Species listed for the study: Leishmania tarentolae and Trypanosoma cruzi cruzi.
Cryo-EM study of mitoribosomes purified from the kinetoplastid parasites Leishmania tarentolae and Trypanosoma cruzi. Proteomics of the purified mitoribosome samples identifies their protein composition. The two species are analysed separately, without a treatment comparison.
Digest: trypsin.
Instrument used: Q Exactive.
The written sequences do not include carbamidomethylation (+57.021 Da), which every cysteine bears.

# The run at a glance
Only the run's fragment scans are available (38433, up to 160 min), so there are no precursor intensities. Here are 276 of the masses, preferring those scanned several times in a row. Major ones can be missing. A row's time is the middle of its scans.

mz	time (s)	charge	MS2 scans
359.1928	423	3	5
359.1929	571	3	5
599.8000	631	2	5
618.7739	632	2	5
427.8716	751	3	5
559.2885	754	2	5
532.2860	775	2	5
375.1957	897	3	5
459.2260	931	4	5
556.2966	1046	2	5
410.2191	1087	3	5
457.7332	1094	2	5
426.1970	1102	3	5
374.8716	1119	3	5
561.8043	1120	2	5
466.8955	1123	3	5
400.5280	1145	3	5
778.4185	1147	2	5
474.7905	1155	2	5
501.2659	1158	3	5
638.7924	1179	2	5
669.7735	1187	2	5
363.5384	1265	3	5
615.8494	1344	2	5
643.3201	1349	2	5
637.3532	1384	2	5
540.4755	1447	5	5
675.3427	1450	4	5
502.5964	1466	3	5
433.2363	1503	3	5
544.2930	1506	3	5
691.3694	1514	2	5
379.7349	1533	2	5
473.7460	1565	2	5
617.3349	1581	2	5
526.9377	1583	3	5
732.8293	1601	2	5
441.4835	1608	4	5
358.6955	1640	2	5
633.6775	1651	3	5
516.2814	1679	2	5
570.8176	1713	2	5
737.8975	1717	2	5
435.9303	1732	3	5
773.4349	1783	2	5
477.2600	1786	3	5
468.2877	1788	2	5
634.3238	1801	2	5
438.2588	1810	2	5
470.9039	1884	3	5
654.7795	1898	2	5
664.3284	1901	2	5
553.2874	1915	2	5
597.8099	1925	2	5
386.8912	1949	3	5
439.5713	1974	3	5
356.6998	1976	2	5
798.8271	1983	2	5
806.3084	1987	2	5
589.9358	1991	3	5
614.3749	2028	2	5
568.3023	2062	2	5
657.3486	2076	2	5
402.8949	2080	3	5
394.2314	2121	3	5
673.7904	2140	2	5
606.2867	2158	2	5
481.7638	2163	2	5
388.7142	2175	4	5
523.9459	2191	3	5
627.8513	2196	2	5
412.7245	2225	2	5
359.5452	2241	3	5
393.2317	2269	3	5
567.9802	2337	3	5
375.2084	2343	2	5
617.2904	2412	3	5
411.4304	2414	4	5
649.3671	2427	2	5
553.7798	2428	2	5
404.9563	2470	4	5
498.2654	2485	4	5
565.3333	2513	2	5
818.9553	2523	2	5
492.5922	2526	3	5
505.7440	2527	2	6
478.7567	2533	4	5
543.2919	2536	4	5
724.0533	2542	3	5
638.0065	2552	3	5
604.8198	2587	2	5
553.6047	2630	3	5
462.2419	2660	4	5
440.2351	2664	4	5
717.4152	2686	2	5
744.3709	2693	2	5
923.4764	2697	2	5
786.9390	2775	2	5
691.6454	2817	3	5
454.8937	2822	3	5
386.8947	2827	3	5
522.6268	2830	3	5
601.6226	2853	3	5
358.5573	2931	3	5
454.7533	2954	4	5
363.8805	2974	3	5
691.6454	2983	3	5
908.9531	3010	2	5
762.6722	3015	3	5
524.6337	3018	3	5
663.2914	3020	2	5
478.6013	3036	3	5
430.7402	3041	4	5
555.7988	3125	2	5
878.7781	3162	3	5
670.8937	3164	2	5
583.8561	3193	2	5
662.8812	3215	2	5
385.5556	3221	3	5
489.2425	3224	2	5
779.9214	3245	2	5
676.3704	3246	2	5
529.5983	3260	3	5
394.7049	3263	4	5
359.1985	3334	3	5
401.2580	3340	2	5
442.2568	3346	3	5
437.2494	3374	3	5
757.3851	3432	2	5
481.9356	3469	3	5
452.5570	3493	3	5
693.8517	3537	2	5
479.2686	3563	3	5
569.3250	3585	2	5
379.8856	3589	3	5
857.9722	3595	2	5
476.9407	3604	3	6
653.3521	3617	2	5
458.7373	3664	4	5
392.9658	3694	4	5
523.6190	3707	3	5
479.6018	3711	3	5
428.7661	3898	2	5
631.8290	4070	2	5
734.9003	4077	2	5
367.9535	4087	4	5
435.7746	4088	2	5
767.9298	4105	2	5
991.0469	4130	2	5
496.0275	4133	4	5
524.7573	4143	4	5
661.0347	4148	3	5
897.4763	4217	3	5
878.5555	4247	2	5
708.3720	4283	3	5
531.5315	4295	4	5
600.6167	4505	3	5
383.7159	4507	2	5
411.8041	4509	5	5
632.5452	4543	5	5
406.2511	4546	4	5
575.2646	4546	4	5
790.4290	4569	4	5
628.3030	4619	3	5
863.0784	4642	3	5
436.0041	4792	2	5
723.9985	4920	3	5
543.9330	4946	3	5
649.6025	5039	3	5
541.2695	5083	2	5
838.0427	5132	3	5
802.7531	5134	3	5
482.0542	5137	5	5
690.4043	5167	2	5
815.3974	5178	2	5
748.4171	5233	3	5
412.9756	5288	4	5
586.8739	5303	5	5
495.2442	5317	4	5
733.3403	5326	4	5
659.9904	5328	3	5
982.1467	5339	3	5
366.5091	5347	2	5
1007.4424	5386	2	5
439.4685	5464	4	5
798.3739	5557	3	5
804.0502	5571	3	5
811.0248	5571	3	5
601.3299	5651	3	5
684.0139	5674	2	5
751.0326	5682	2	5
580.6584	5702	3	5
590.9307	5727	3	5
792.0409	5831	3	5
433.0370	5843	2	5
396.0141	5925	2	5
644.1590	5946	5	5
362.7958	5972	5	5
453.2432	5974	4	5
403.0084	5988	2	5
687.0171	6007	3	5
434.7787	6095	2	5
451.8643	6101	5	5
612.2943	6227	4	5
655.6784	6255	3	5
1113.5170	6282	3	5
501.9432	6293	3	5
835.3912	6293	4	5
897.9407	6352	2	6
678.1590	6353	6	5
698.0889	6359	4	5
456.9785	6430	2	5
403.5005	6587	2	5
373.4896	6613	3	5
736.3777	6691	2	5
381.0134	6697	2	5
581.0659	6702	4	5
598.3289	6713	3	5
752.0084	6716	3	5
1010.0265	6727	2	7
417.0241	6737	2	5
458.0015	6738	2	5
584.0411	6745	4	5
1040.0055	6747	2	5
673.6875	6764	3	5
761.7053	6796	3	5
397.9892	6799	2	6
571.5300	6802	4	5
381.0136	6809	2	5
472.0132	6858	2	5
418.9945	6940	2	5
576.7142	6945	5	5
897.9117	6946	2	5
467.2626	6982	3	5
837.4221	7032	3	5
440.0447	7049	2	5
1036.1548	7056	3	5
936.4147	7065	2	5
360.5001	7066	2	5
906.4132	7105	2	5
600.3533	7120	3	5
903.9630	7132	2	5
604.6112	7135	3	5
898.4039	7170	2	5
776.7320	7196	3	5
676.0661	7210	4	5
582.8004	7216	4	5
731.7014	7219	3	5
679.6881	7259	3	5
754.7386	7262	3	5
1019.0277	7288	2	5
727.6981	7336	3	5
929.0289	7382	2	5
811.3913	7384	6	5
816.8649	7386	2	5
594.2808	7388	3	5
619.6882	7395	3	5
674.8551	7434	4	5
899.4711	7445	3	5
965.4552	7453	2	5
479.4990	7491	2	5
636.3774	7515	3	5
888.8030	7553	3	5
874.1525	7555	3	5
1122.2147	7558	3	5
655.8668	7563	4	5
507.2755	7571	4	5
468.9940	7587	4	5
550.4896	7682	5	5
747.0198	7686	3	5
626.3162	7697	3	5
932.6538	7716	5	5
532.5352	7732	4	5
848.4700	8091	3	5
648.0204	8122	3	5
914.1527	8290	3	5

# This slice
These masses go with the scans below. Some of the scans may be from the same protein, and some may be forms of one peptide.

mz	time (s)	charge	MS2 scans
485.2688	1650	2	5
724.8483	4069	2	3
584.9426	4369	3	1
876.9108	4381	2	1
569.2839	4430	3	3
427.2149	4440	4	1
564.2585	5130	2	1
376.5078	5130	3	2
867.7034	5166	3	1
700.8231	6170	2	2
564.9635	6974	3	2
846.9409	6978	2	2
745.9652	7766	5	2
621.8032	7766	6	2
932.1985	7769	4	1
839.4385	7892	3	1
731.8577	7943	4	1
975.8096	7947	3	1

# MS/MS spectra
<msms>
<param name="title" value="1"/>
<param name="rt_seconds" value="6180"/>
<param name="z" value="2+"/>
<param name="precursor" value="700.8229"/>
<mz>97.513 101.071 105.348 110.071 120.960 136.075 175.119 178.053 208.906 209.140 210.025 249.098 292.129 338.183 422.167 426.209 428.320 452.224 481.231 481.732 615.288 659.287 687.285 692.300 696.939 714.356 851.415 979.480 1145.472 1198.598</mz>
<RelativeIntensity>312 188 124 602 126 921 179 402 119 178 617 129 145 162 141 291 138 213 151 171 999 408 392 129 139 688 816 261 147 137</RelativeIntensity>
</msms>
Peak assignments:
ion	m/z
y1	175.119
y2	338.183
y3	452.224
y4	615.288
y5	714.356
y6	851.415
y6++	426.209
y7	979.480
b3	422.167
b5	687.285
y7-NH3++	481.732
p-NH3++	692.300
int. YQ	292.129
immonium Q	101.071
immonium H	110.071
immonium Y	136.075
Proposed sequence: [Gln->pyro-Glu]-QFYQHVYNYR (0.99)

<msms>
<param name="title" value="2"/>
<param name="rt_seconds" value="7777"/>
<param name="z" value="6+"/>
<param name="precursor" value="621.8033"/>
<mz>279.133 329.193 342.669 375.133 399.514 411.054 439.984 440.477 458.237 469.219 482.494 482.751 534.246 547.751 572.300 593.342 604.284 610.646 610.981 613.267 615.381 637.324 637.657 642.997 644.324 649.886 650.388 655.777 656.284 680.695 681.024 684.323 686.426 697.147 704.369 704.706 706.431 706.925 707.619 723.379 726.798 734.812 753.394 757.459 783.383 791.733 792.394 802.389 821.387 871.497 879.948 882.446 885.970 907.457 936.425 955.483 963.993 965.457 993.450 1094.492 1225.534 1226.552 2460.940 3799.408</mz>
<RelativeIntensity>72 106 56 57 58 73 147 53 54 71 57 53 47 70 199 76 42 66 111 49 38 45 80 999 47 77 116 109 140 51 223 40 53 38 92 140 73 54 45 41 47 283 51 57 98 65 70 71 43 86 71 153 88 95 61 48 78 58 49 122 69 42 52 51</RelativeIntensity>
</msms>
Peak assignments:
ion	m/z
y3	329.193
y4	458.237
y6	684.323
y6++	342.669
y7	821.387
y14+++	572.300
y15+++	610.646
y16++	963.993
y16+++	642.997
y17+++	680.695
y18+++	704.369
y19+++	753.394
y20+++	791.733
b7	802.389
b8	965.457
b9	1094.492
b9++	547.751
b10	1225.534
b10++	613.267
b12++	734.812
y13-H2O++	792.394
y16-NH3++	955.483
int. MQD	375.133
y15+++ 13C	610.981
y18+++ 13C	704.706
Proposed sequence: TGPFDRQYEMQDFALPDLELERPRHPEEGPR (0.99)
Likely interfering peptide: EVRWPDVINAAVQIQK (3+), giving y5 615.381, y7 757.459, b6 783.383, y8 871.497, b7 882.446

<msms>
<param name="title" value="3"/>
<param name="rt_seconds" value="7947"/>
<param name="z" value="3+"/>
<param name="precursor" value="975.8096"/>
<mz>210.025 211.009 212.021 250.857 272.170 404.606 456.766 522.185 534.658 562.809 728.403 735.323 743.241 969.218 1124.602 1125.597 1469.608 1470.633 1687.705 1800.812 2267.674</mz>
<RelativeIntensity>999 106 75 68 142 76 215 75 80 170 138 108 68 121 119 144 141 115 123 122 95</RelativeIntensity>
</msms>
Peak assignments:
ion	m/z
y2	272.170
y7++	456.766
y9	1124.602
y9++	562.809
y12++	728.403
y9 13C	1125.597
Proposed sequence: TGPFDRQYEMQDFALPDLELERPR selected as M+2 (0.50); alternatively TGPFDRQYEMQ[Deamidated]DFALPDLELERPR selected as M+1 (0.05); alternatively TGPFDRQ[Deamidated]YEMQDFALPDLELERPR selected as M+1 (0.05); alternatively another sequence or form (0.40)
The extra dalton could be deamidation or an isotope peak.

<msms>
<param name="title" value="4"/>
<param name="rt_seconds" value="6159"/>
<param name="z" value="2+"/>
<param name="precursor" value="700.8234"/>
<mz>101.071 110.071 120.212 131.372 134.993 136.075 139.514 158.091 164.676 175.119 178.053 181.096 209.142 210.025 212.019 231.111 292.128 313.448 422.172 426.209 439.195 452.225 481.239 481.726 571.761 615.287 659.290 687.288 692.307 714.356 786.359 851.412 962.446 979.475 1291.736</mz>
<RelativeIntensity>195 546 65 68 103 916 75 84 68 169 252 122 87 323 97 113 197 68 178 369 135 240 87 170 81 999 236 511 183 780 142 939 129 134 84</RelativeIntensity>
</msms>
The same precursor as scan 1 and at about the same time. Recurring here: that scan's b5, y1, y3, y4, y5, y6, y6++ and y7.
Peak assignments:
ion	m/z
y1	175.119
y3	452.225
y4	615.287
y5	714.356
y6	851.412
y6++	426.209
y7	979.475
b3	422.172
b5	687.288
b6	786.359
y1-NH3	158.091
y7-NH3	962.446
y7-NH3++	481.726
a2	231.111
a5	659.290
p-NH3++	692.307
int. YQ	292.128
int. FYQ	439.195
immonium Q	101.071
immonium H	110.071
immonium Y	136.075
Proposed sequence: [Gln->pyro-Glu]-QFYQHVYNYR (0.99)

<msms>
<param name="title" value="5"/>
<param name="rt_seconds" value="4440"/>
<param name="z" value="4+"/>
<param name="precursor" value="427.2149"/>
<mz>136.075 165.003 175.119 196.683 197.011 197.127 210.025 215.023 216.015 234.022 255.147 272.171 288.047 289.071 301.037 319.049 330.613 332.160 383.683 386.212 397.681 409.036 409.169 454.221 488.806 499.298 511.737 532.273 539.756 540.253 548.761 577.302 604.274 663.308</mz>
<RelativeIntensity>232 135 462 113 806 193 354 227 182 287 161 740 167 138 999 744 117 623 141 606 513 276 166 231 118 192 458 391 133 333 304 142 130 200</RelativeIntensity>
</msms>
Peak assignments:
ion	m/z
y1	175.119
y2	272.171
y3	386.212
y4	499.298
b4	532.273
b5	663.308
b5++	332.160
b6++	397.681
b7++	454.221
b8++	511.737
b10++	604.274
y2-NH3	255.147
Proposed sequence: TRHHMMLDGQINPR (0.99)

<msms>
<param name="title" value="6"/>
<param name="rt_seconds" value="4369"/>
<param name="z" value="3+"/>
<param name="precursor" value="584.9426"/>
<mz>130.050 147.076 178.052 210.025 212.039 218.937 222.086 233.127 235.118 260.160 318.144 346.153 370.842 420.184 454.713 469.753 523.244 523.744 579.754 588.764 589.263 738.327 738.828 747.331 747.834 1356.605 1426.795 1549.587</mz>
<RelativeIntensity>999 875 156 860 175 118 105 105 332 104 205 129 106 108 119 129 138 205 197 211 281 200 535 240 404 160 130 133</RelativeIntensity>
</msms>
Peak assignments:
ion	m/z
y1	147.076
y2	260.160
b2	235.118
b9++	523.244
b10++	588.764
b13++	747.331
y1-NH3	130.050
b3-H2O	346.153
b10-H2O++	579.754
b13-H2O++	738.327
int. PYG	318.144
b10++ 13C	589.263
b13++ 13C	747.834
Proposed sequence: HPEEGPRQNMPYGLQ (0.90)

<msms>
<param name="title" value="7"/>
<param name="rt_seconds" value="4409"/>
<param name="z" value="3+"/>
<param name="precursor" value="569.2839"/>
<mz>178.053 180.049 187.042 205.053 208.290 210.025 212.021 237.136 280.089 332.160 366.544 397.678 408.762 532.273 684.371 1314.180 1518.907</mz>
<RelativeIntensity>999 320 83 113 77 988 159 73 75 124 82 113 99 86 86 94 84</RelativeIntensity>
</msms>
Same neutral mass as scan 5, in a different charge state. The peaks in common include that scan's b4, b5++ and b6++.
Peak assignments:
ion	m/z
y6	684.371
b4	532.273
b5++	332.160
b6++	397.678
Proposed sequence: TRHHMMLDGQINPR (0.90)

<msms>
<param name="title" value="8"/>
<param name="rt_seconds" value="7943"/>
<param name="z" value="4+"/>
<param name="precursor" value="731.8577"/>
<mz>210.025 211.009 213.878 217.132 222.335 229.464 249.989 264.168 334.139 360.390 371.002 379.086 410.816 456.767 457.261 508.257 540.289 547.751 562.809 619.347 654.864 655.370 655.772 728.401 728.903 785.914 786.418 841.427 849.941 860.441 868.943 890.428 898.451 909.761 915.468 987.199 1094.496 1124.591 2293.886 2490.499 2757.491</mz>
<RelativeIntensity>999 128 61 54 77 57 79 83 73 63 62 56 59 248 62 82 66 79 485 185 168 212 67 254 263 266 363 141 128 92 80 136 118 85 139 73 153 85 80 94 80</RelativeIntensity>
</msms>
Peak assignments:
ion	m/z
y7++	456.767
y9	1124.591
y9++	562.809
y10++	619.347
y11++	654.864
y12++	728.401
y13++	785.914
y14++	849.941
y15++	915.468
b9	1094.496
b9++	547.751
y4-NH3	540.289
y14-NH3++	841.427
int. DFA	334.139
y11++ 13C	655.370
y12++ 13C	728.903
y13++ 13C	786.418
Proposed sequence: TGPFDRQYEMQDFALPDLELERPR selected as M+1 (0.90)

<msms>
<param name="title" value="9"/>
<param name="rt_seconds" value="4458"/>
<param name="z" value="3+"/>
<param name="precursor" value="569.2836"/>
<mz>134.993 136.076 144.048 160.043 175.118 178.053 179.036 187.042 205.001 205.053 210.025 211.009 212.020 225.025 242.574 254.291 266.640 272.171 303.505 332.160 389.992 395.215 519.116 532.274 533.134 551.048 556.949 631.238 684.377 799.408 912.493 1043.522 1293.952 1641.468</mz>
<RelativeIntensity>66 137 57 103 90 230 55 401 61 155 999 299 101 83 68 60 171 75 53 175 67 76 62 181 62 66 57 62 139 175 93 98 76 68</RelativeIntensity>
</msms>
The same precursor as scan 7. The peaks in common include scan 7's b4, b5++ and y6.
Peak assignments:
ion	m/z
y1	175.118
y2	272.171
y6	684.377
y7	799.408
y8	912.493
y9	1043.522
b3	395.215
b4	532.274
b4++	266.640
b5++	332.160
Proposed sequence: TRHHMMLDGQINPR (0.99)

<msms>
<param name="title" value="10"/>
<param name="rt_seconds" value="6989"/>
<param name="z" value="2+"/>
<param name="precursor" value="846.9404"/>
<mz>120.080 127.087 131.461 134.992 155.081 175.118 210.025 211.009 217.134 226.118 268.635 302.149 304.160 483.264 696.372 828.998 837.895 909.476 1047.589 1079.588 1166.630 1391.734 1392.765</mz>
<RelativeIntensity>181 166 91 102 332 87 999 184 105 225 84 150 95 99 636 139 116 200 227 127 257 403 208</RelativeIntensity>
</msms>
Peak assignments:
ion	m/z
y7	909.476
y9	1079.588
y10	1166.630
y12	1391.734
y12++	696.372
b2	155.081
b3	302.149
a2	127.087
int. PQ	226.118
immonium F	120.080
Proposed sequence: GPFPQSGIFVDKWSK (0.90)

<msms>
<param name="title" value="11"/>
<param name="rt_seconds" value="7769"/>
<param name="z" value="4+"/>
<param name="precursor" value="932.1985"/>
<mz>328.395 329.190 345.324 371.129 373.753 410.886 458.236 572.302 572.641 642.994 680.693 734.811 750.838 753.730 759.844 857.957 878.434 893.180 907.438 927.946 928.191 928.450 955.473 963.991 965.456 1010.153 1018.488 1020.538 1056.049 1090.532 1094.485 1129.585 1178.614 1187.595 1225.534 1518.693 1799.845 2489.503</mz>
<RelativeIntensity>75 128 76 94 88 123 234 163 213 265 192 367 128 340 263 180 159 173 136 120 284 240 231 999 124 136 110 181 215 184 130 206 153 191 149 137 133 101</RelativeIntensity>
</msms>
Same neutral mass as scan 2, at another charge and at about the same time. The peaks in common include that scan's b10, b12++, y3, y4, y14+++, y16++, y16+++ and y17+++.
Peak assignments:
ion	m/z
y3	329.190
y4	458.236
y10+++	410.886
y14++	857.957
y14+++	572.302
y16++	963.991
y16+++	642.994
y17++	1020.538
y17+++	680.693
y18++	1056.049
y19++	1129.585
b8	965.456
b9	1094.485
b10	1225.534
b12++	734.811
y16-NH3++	955.473
p-NH3++++	927.946
y14+++ 13C	572.641
p-NH3++++ 13C	928.191
p-NH3++++ 13C2	928.450
Proposed sequence: TGPFDRQYEMQDFALPDLELERPRHPEEGPR (0.90)

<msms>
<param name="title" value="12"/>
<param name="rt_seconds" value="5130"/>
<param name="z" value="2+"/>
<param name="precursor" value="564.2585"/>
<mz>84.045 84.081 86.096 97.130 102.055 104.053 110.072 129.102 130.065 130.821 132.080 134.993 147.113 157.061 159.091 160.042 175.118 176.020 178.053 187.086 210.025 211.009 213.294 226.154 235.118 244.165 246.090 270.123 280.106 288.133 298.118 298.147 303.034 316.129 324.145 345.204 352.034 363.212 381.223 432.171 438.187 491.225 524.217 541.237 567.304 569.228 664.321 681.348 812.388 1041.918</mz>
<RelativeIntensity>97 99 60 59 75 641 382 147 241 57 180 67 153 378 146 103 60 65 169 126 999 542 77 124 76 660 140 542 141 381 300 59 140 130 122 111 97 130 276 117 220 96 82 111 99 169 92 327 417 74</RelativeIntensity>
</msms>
Peak assignments:
ion	m/z
y1	147.113
y2	244.165
y3	381.223
y4	567.304
y5	681.348
y6	812.388
b2	316.129
y1-H2O	129.102
y2-H2O	226.154
y3-H2O	363.212
y5-NH3	664.321
y7-NH3++	491.225
b2-H2O	298.118
a1	102.055
a2	288.133
int. HP	235.118
int. MN	246.090
int. WH	324.145
int. WMN	432.171
int. NWH	438.187
int. MNWH	569.228
immonium E-H2O	84.045
immonium K-NH3	84.081
immonium M	104.053
immonium H	110.072
immonium W	159.091
Proposed sequence: EWMNWHPK (0.99)

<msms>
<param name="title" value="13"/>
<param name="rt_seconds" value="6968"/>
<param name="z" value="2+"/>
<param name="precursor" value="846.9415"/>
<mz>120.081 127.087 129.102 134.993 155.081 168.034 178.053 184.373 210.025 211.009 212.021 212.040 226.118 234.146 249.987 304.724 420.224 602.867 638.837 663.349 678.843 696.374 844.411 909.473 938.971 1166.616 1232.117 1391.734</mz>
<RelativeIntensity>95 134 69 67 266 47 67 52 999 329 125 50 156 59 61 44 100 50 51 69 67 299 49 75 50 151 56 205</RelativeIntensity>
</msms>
The same precursor as scan 10 and at about the same time. Recurring here: that scan's b2, y7, y10, y12 and y12++.
Peak assignments:
ion	m/z
y2	234.146
y3	420.224
y5	663.349
y7	909.473
y10	1166.616
y12	1391.734
y12++	696.374
b2	155.081
y1-H2O	129.102
y11-H2O++	638.837
a2	127.087
immonium F	120.081
Proposed sequence: GPFPQSGIFVDKWSK (0.99)

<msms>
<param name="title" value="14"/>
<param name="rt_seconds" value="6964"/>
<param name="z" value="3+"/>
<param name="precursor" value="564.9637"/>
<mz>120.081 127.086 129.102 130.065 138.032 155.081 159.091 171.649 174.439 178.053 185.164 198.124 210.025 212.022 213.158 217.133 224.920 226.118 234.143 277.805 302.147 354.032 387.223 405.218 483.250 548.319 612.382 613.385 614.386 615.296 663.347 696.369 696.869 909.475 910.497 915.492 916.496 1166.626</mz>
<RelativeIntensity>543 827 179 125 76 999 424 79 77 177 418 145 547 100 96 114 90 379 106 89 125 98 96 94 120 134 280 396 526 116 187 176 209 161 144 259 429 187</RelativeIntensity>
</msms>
Same neutral mass as scan 13, at another charge and at about the same time. Shared peaks include scan 13's b2, y2, y5, y7, y10 and y12++.
Peak assignments:
ion	m/z
y2	234.143
y4	548.319
y5	663.347
y7	909.475
y10	1166.626
y12++	696.369
b2	155.081
b3	302.147
y1-H2O	129.102
a2	127.086
int. PQ-CO	198.124
int. PQ	226.118
immonium F	120.081
immonium W	159.091
y12++ 13C	696.869
Proposed sequence: GPFPQSGIFVDKWSK (0.99)

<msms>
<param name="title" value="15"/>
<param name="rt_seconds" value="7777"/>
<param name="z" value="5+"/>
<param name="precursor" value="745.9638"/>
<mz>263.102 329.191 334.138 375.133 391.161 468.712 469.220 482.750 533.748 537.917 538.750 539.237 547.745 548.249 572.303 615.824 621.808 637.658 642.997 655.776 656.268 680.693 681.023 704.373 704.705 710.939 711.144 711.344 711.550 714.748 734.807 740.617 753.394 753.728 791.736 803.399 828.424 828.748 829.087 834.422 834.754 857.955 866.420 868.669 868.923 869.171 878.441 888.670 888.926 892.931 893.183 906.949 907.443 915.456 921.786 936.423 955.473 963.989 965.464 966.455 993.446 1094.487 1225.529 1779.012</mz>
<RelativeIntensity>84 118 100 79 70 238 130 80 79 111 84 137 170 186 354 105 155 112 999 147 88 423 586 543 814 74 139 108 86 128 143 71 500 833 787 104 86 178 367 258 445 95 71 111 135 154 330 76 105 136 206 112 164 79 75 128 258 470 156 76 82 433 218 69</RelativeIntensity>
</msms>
Same neutral mass as scan 2, in a different charge state and at about the same time. Shared peaks include that scan's y3, y14+++, y16++, y16+++, y17+++, y18+++, y19+++ and y20+++.
Peak assignments:
ion	m/z
y3	329.191
y10++	615.824
y14++	857.955
y14+++	572.303
y15++	915.456
y16++	963.989
y16+++	642.997
y17+++	680.693
y18+++	704.373
y19+++	753.394
y20+++	791.736
y21+++	834.422
b9	1094.487
b9++	547.745
b10	1225.529
b12++	734.807
y15-NH3++	906.949
y16-NH3++	955.473
b9-H2O++	538.750
b9-NH3++	539.237
int. FD	263.102
int. DFA	334.138
int. MQD	375.133
int. QDF	391.161
b9++ 13C	548.249
y17+++ 13C	681.023
y18+++ 13C	704.705
y19+++ 13C	753.728
y21+++ 13C	834.754
y15-NH3++ 13C	907.443
Proposed sequence: TGPFDRQYEMQDFALPDLELERPRHPEEGPR (0.90)

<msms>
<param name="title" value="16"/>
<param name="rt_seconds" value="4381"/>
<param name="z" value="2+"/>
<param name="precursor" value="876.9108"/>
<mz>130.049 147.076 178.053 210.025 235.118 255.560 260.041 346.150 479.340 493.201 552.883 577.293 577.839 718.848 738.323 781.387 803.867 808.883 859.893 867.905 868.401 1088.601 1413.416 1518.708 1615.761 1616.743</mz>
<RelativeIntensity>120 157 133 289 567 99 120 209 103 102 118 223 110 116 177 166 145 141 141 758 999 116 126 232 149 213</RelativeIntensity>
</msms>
Peak assignments:
ion	m/z
y1	147.076
y5	577.293
y13	1518.708
y14	1615.761
b2	235.118
b4	493.201
b14++	803.867
y1-NH3	130.049
b3-H2O	346.150
b13-H2O++	738.323
p-H2O++	867.905
p-NH3++	868.401
Proposed sequence: HPEEGPRQNMPYGLQ (0.90)

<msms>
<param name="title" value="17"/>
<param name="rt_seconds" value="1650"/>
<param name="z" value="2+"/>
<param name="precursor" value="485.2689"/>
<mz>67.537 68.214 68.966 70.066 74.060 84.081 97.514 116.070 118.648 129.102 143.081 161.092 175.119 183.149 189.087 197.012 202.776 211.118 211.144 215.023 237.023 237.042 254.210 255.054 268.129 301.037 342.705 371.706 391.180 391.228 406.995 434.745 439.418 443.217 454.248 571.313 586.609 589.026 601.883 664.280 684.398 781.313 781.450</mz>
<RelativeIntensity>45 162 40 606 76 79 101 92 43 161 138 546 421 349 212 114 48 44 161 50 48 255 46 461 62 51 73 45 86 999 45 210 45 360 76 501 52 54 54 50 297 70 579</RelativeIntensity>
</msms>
Peak assignments:
ion	m/z
y1	175.119
y3	443.217
y4	571.313
y5	684.398
y5++	342.705
y6	781.450
y6++	391.228
y7++	434.745
b2	189.087
b3-H2O	268.129
a1	74.060
a2	161.092
int. PL-CO	183.149
int. PL	211.144
immonium P	70.066
immonium K-NH3	84.081
Proposed sequence: TSPLKMHR (0.99)

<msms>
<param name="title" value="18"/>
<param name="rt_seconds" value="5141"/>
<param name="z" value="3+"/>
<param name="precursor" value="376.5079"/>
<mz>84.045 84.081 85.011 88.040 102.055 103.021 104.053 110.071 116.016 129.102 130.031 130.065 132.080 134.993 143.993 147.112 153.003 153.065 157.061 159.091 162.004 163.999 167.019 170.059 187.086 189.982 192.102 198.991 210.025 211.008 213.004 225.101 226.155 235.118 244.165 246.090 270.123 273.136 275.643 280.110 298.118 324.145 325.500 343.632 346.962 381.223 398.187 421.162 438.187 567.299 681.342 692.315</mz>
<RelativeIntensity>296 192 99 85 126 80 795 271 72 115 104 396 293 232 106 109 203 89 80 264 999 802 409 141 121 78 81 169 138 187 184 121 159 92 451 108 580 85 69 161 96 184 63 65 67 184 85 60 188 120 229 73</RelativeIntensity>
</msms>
The same neutral mass as scan 12, at another charge and at about the same time. The peaks in common include that scan's y1, y2, y3, y4 and y5.
Peak assignments:
ion	m/z
y1	147.112
y2	244.165
y3	381.223
y4	567.299
y5	681.342
y1-H2O	129.102
y2-H2O	226.155
y4-NH3++	275.643
b2-H2O	298.118
a1	102.055
int. NWH	438.187
immonium E-H2O	84.045
immonium K-NH3	84.081
immonium M	104.053
immonium H	110.071
immonium W	159.091
Proposed sequence: EWMNWHPK (0.99)

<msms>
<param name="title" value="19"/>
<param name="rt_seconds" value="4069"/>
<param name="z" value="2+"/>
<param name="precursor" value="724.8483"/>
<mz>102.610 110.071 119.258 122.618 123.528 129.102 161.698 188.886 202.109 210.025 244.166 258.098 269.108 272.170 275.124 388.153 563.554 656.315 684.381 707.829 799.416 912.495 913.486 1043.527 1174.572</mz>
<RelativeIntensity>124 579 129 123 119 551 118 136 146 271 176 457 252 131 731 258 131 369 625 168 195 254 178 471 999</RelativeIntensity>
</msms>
Relative to scan 9, the neutral mass is about 257.15 Da lighter. Shared peaks include that scan's y2, y6, y7, y8 and y9. Moved by the same mass: that scan's b4 to 275.124 (b2 here).
Peak assignments:
ion	m/z
y2	272.170
y6	684.381
y7	799.416
y8	912.495
y9	1043.527
y10	1174.572
y11++	656.315
b2	275.124
b3-H2O	388.153
int. HM	269.108
immonium H	110.071
Proposed sequence: HHMMLDGQINPR (0.99)

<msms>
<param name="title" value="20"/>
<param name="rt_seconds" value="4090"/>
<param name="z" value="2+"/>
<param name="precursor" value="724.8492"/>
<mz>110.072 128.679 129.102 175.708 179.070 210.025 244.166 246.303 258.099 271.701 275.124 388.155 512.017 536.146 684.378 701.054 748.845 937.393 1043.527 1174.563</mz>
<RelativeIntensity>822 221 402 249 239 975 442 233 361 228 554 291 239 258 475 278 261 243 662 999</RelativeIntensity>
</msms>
Same precursor as scan 19 and at about the same time. The peaks in common include that scan's b2, y6, y9 and y10.
Peak assignments:
ion	m/z
y6	684.378
y9	1043.527
y10	1174.563
b2	275.124
b3-H2O	388.155
immonium H	110.072
Proposed sequence: HHMMLDGQINPR (0.90)

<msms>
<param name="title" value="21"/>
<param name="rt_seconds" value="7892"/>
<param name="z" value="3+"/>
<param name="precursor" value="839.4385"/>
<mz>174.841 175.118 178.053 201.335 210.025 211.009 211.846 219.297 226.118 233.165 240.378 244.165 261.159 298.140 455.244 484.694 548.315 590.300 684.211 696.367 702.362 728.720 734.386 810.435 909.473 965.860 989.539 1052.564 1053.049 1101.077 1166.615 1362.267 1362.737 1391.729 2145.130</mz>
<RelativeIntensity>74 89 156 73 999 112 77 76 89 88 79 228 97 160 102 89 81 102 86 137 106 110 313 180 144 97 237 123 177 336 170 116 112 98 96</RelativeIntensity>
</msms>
Against scan 14, the neutral mass is about 823.42 Da heavier. Shared peaks include scan 14's y4, y7, y10 and y12++.
Peak assignments:
ion	m/z
y4	548.315
y7	909.473
y7++	455.244
y10	1166.615
y12	1391.729
y12++	696.367
y19++	1101.077
y19+++	734.386
b3-H2O	298.140
Proposed sequence: DSLPPWKGPFPQSGIFVDKWSK (0.90)

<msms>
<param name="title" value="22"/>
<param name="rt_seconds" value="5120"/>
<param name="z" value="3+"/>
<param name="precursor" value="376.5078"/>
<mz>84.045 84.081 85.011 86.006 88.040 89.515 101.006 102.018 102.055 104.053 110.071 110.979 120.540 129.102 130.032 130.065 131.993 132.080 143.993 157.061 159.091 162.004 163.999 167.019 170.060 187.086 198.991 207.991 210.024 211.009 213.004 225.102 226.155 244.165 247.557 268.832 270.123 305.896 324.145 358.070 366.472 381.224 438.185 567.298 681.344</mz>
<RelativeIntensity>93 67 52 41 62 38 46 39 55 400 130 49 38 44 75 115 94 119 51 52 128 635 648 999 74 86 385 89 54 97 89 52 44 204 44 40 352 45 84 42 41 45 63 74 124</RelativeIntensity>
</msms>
The same precursor as scan 18 and at about the same time. The peaks in common include that scan's y2, y3, y4 and y5.
Peak assignments:
ion	m/z
y2	244.165
y3	381.224
y4	567.298
y5	681.344
y1-H2O	129.102
y2-H2O	226.155
a1	102.055
immonium E-H2O	84.045
immonium K-NH3	84.081
immonium M	104.053
immonium H	110.071
immonium W	159.091
Proposed sequence: EWMNWHPK (0.98)

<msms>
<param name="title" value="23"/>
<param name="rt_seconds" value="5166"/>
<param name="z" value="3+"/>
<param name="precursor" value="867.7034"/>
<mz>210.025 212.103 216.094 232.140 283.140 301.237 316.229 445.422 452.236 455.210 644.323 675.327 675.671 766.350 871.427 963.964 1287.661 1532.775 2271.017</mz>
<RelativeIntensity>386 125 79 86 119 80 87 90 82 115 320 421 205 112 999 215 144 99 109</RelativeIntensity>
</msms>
Peak assignments: nothing assigned
Proposed sequence: unassigned

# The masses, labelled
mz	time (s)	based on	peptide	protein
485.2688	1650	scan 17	TSPLKMHR	Putative thiosulfate sulfurtransferase, mitochondrial (A0A2V2VMV5)
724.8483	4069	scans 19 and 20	HHMMLDGQINPR	Putative thiosulfate sulfurtransferase, mitochondrial (A0A2V2VMV5)
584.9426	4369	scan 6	HPEEGPRQNMPYGLQ	Putative thiosulfate sulfurtransferase, mitochondrial (A0A2V2VMV5)
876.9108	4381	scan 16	HPEEGPRQNMPYGLQ	Putative thiosulfate sulfurtransferase, mitochondrial (A0A2V2VMV5)
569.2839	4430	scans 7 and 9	TRHHMMLDGQINPR	Putative thiosulfate sulfurtransferase, mitochondrial (A0A2V2VMV5)
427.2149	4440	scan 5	TRHHMMLDGQINPR	Putative thiosulfate sulfurtransferase, mitochondrial (A0A2V2VMV5)
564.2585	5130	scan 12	EWMNWHPK	Putative thiosulfate sulfurtransferase, mitochondrial (A0A2V2VMV5)
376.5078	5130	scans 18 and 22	EWMNWHPK	Putative thiosulfate sulfurtransferase, mitochondrial (A0A2V2VMV5)
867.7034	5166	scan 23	unlabelled	-
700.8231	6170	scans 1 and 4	[Gln->pyro-Glu]-QFYQHVYNYR	Putative thiosulfate sulfurtransferase, mitochondrial (A0A2V2VMV5)
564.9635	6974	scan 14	GPFPQSGIFVDKWSK	Putative thiosulfate sulfurtransferase, mitochondrial (A0A2V2VMV5)
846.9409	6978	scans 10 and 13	GPFPQSGIFVDKWSK	Putative thiosulfate sulfurtransferase, mitochondrial (A0A2V2VMV5)
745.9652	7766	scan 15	TGPFDRQYEMQDFALPDLELERPRHPEEGPR	Putative thiosulfate sulfurtransferase, mitochondrial (A0A2V2VMV5)
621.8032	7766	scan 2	TGPFDRQYEMQDFALPDLELERPRHPEEGPR	Putative thiosulfate sulfurtransferase, mitochondrial (A0A2V2VMV5)
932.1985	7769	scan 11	TGPFDRQYEMQDFALPDLELERPRHPEEGPR	Putative thiosulfate sulfurtransferase, mitochondrial (A0A2V2VMV5)
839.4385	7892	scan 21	DSLPPWKGPFPQSGIFVDKWSK	Putative thiosulfate sulfurtransferase, mitochondrial (A0A2V2VMV5)
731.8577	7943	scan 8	TGPFDRQYEMQDFALPDLELERPR selected as M+1	Putative thiosulfate sulfurtransferase, mitochondrial (A0A2V2VMV5)
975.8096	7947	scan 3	TGPFDRQYEMQDFALPDLELERPR selected as M+2 (only a guess)	Putative thiosulfate sulfurtransferase, mitochondrial (A0A2V2VMV5), if the peptide is right

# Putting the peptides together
- Scans 1, 2, 4, 5, 6, 7, 8, 9, 10, 11, 12, 13, 14, 15, 16, 17, 18, 19, 20, 21 and 22: 10 peptides of Putative thiosulfate sulfurtransferase, mitochondrial (C4B63_18g165, A0A2V2VMV5, Trypanosoma cruzi). These scans cover residues 14-35, 88-95, 154-163, 181-202 and 209-247 of its 247 residues. Scan 3 may belong here too.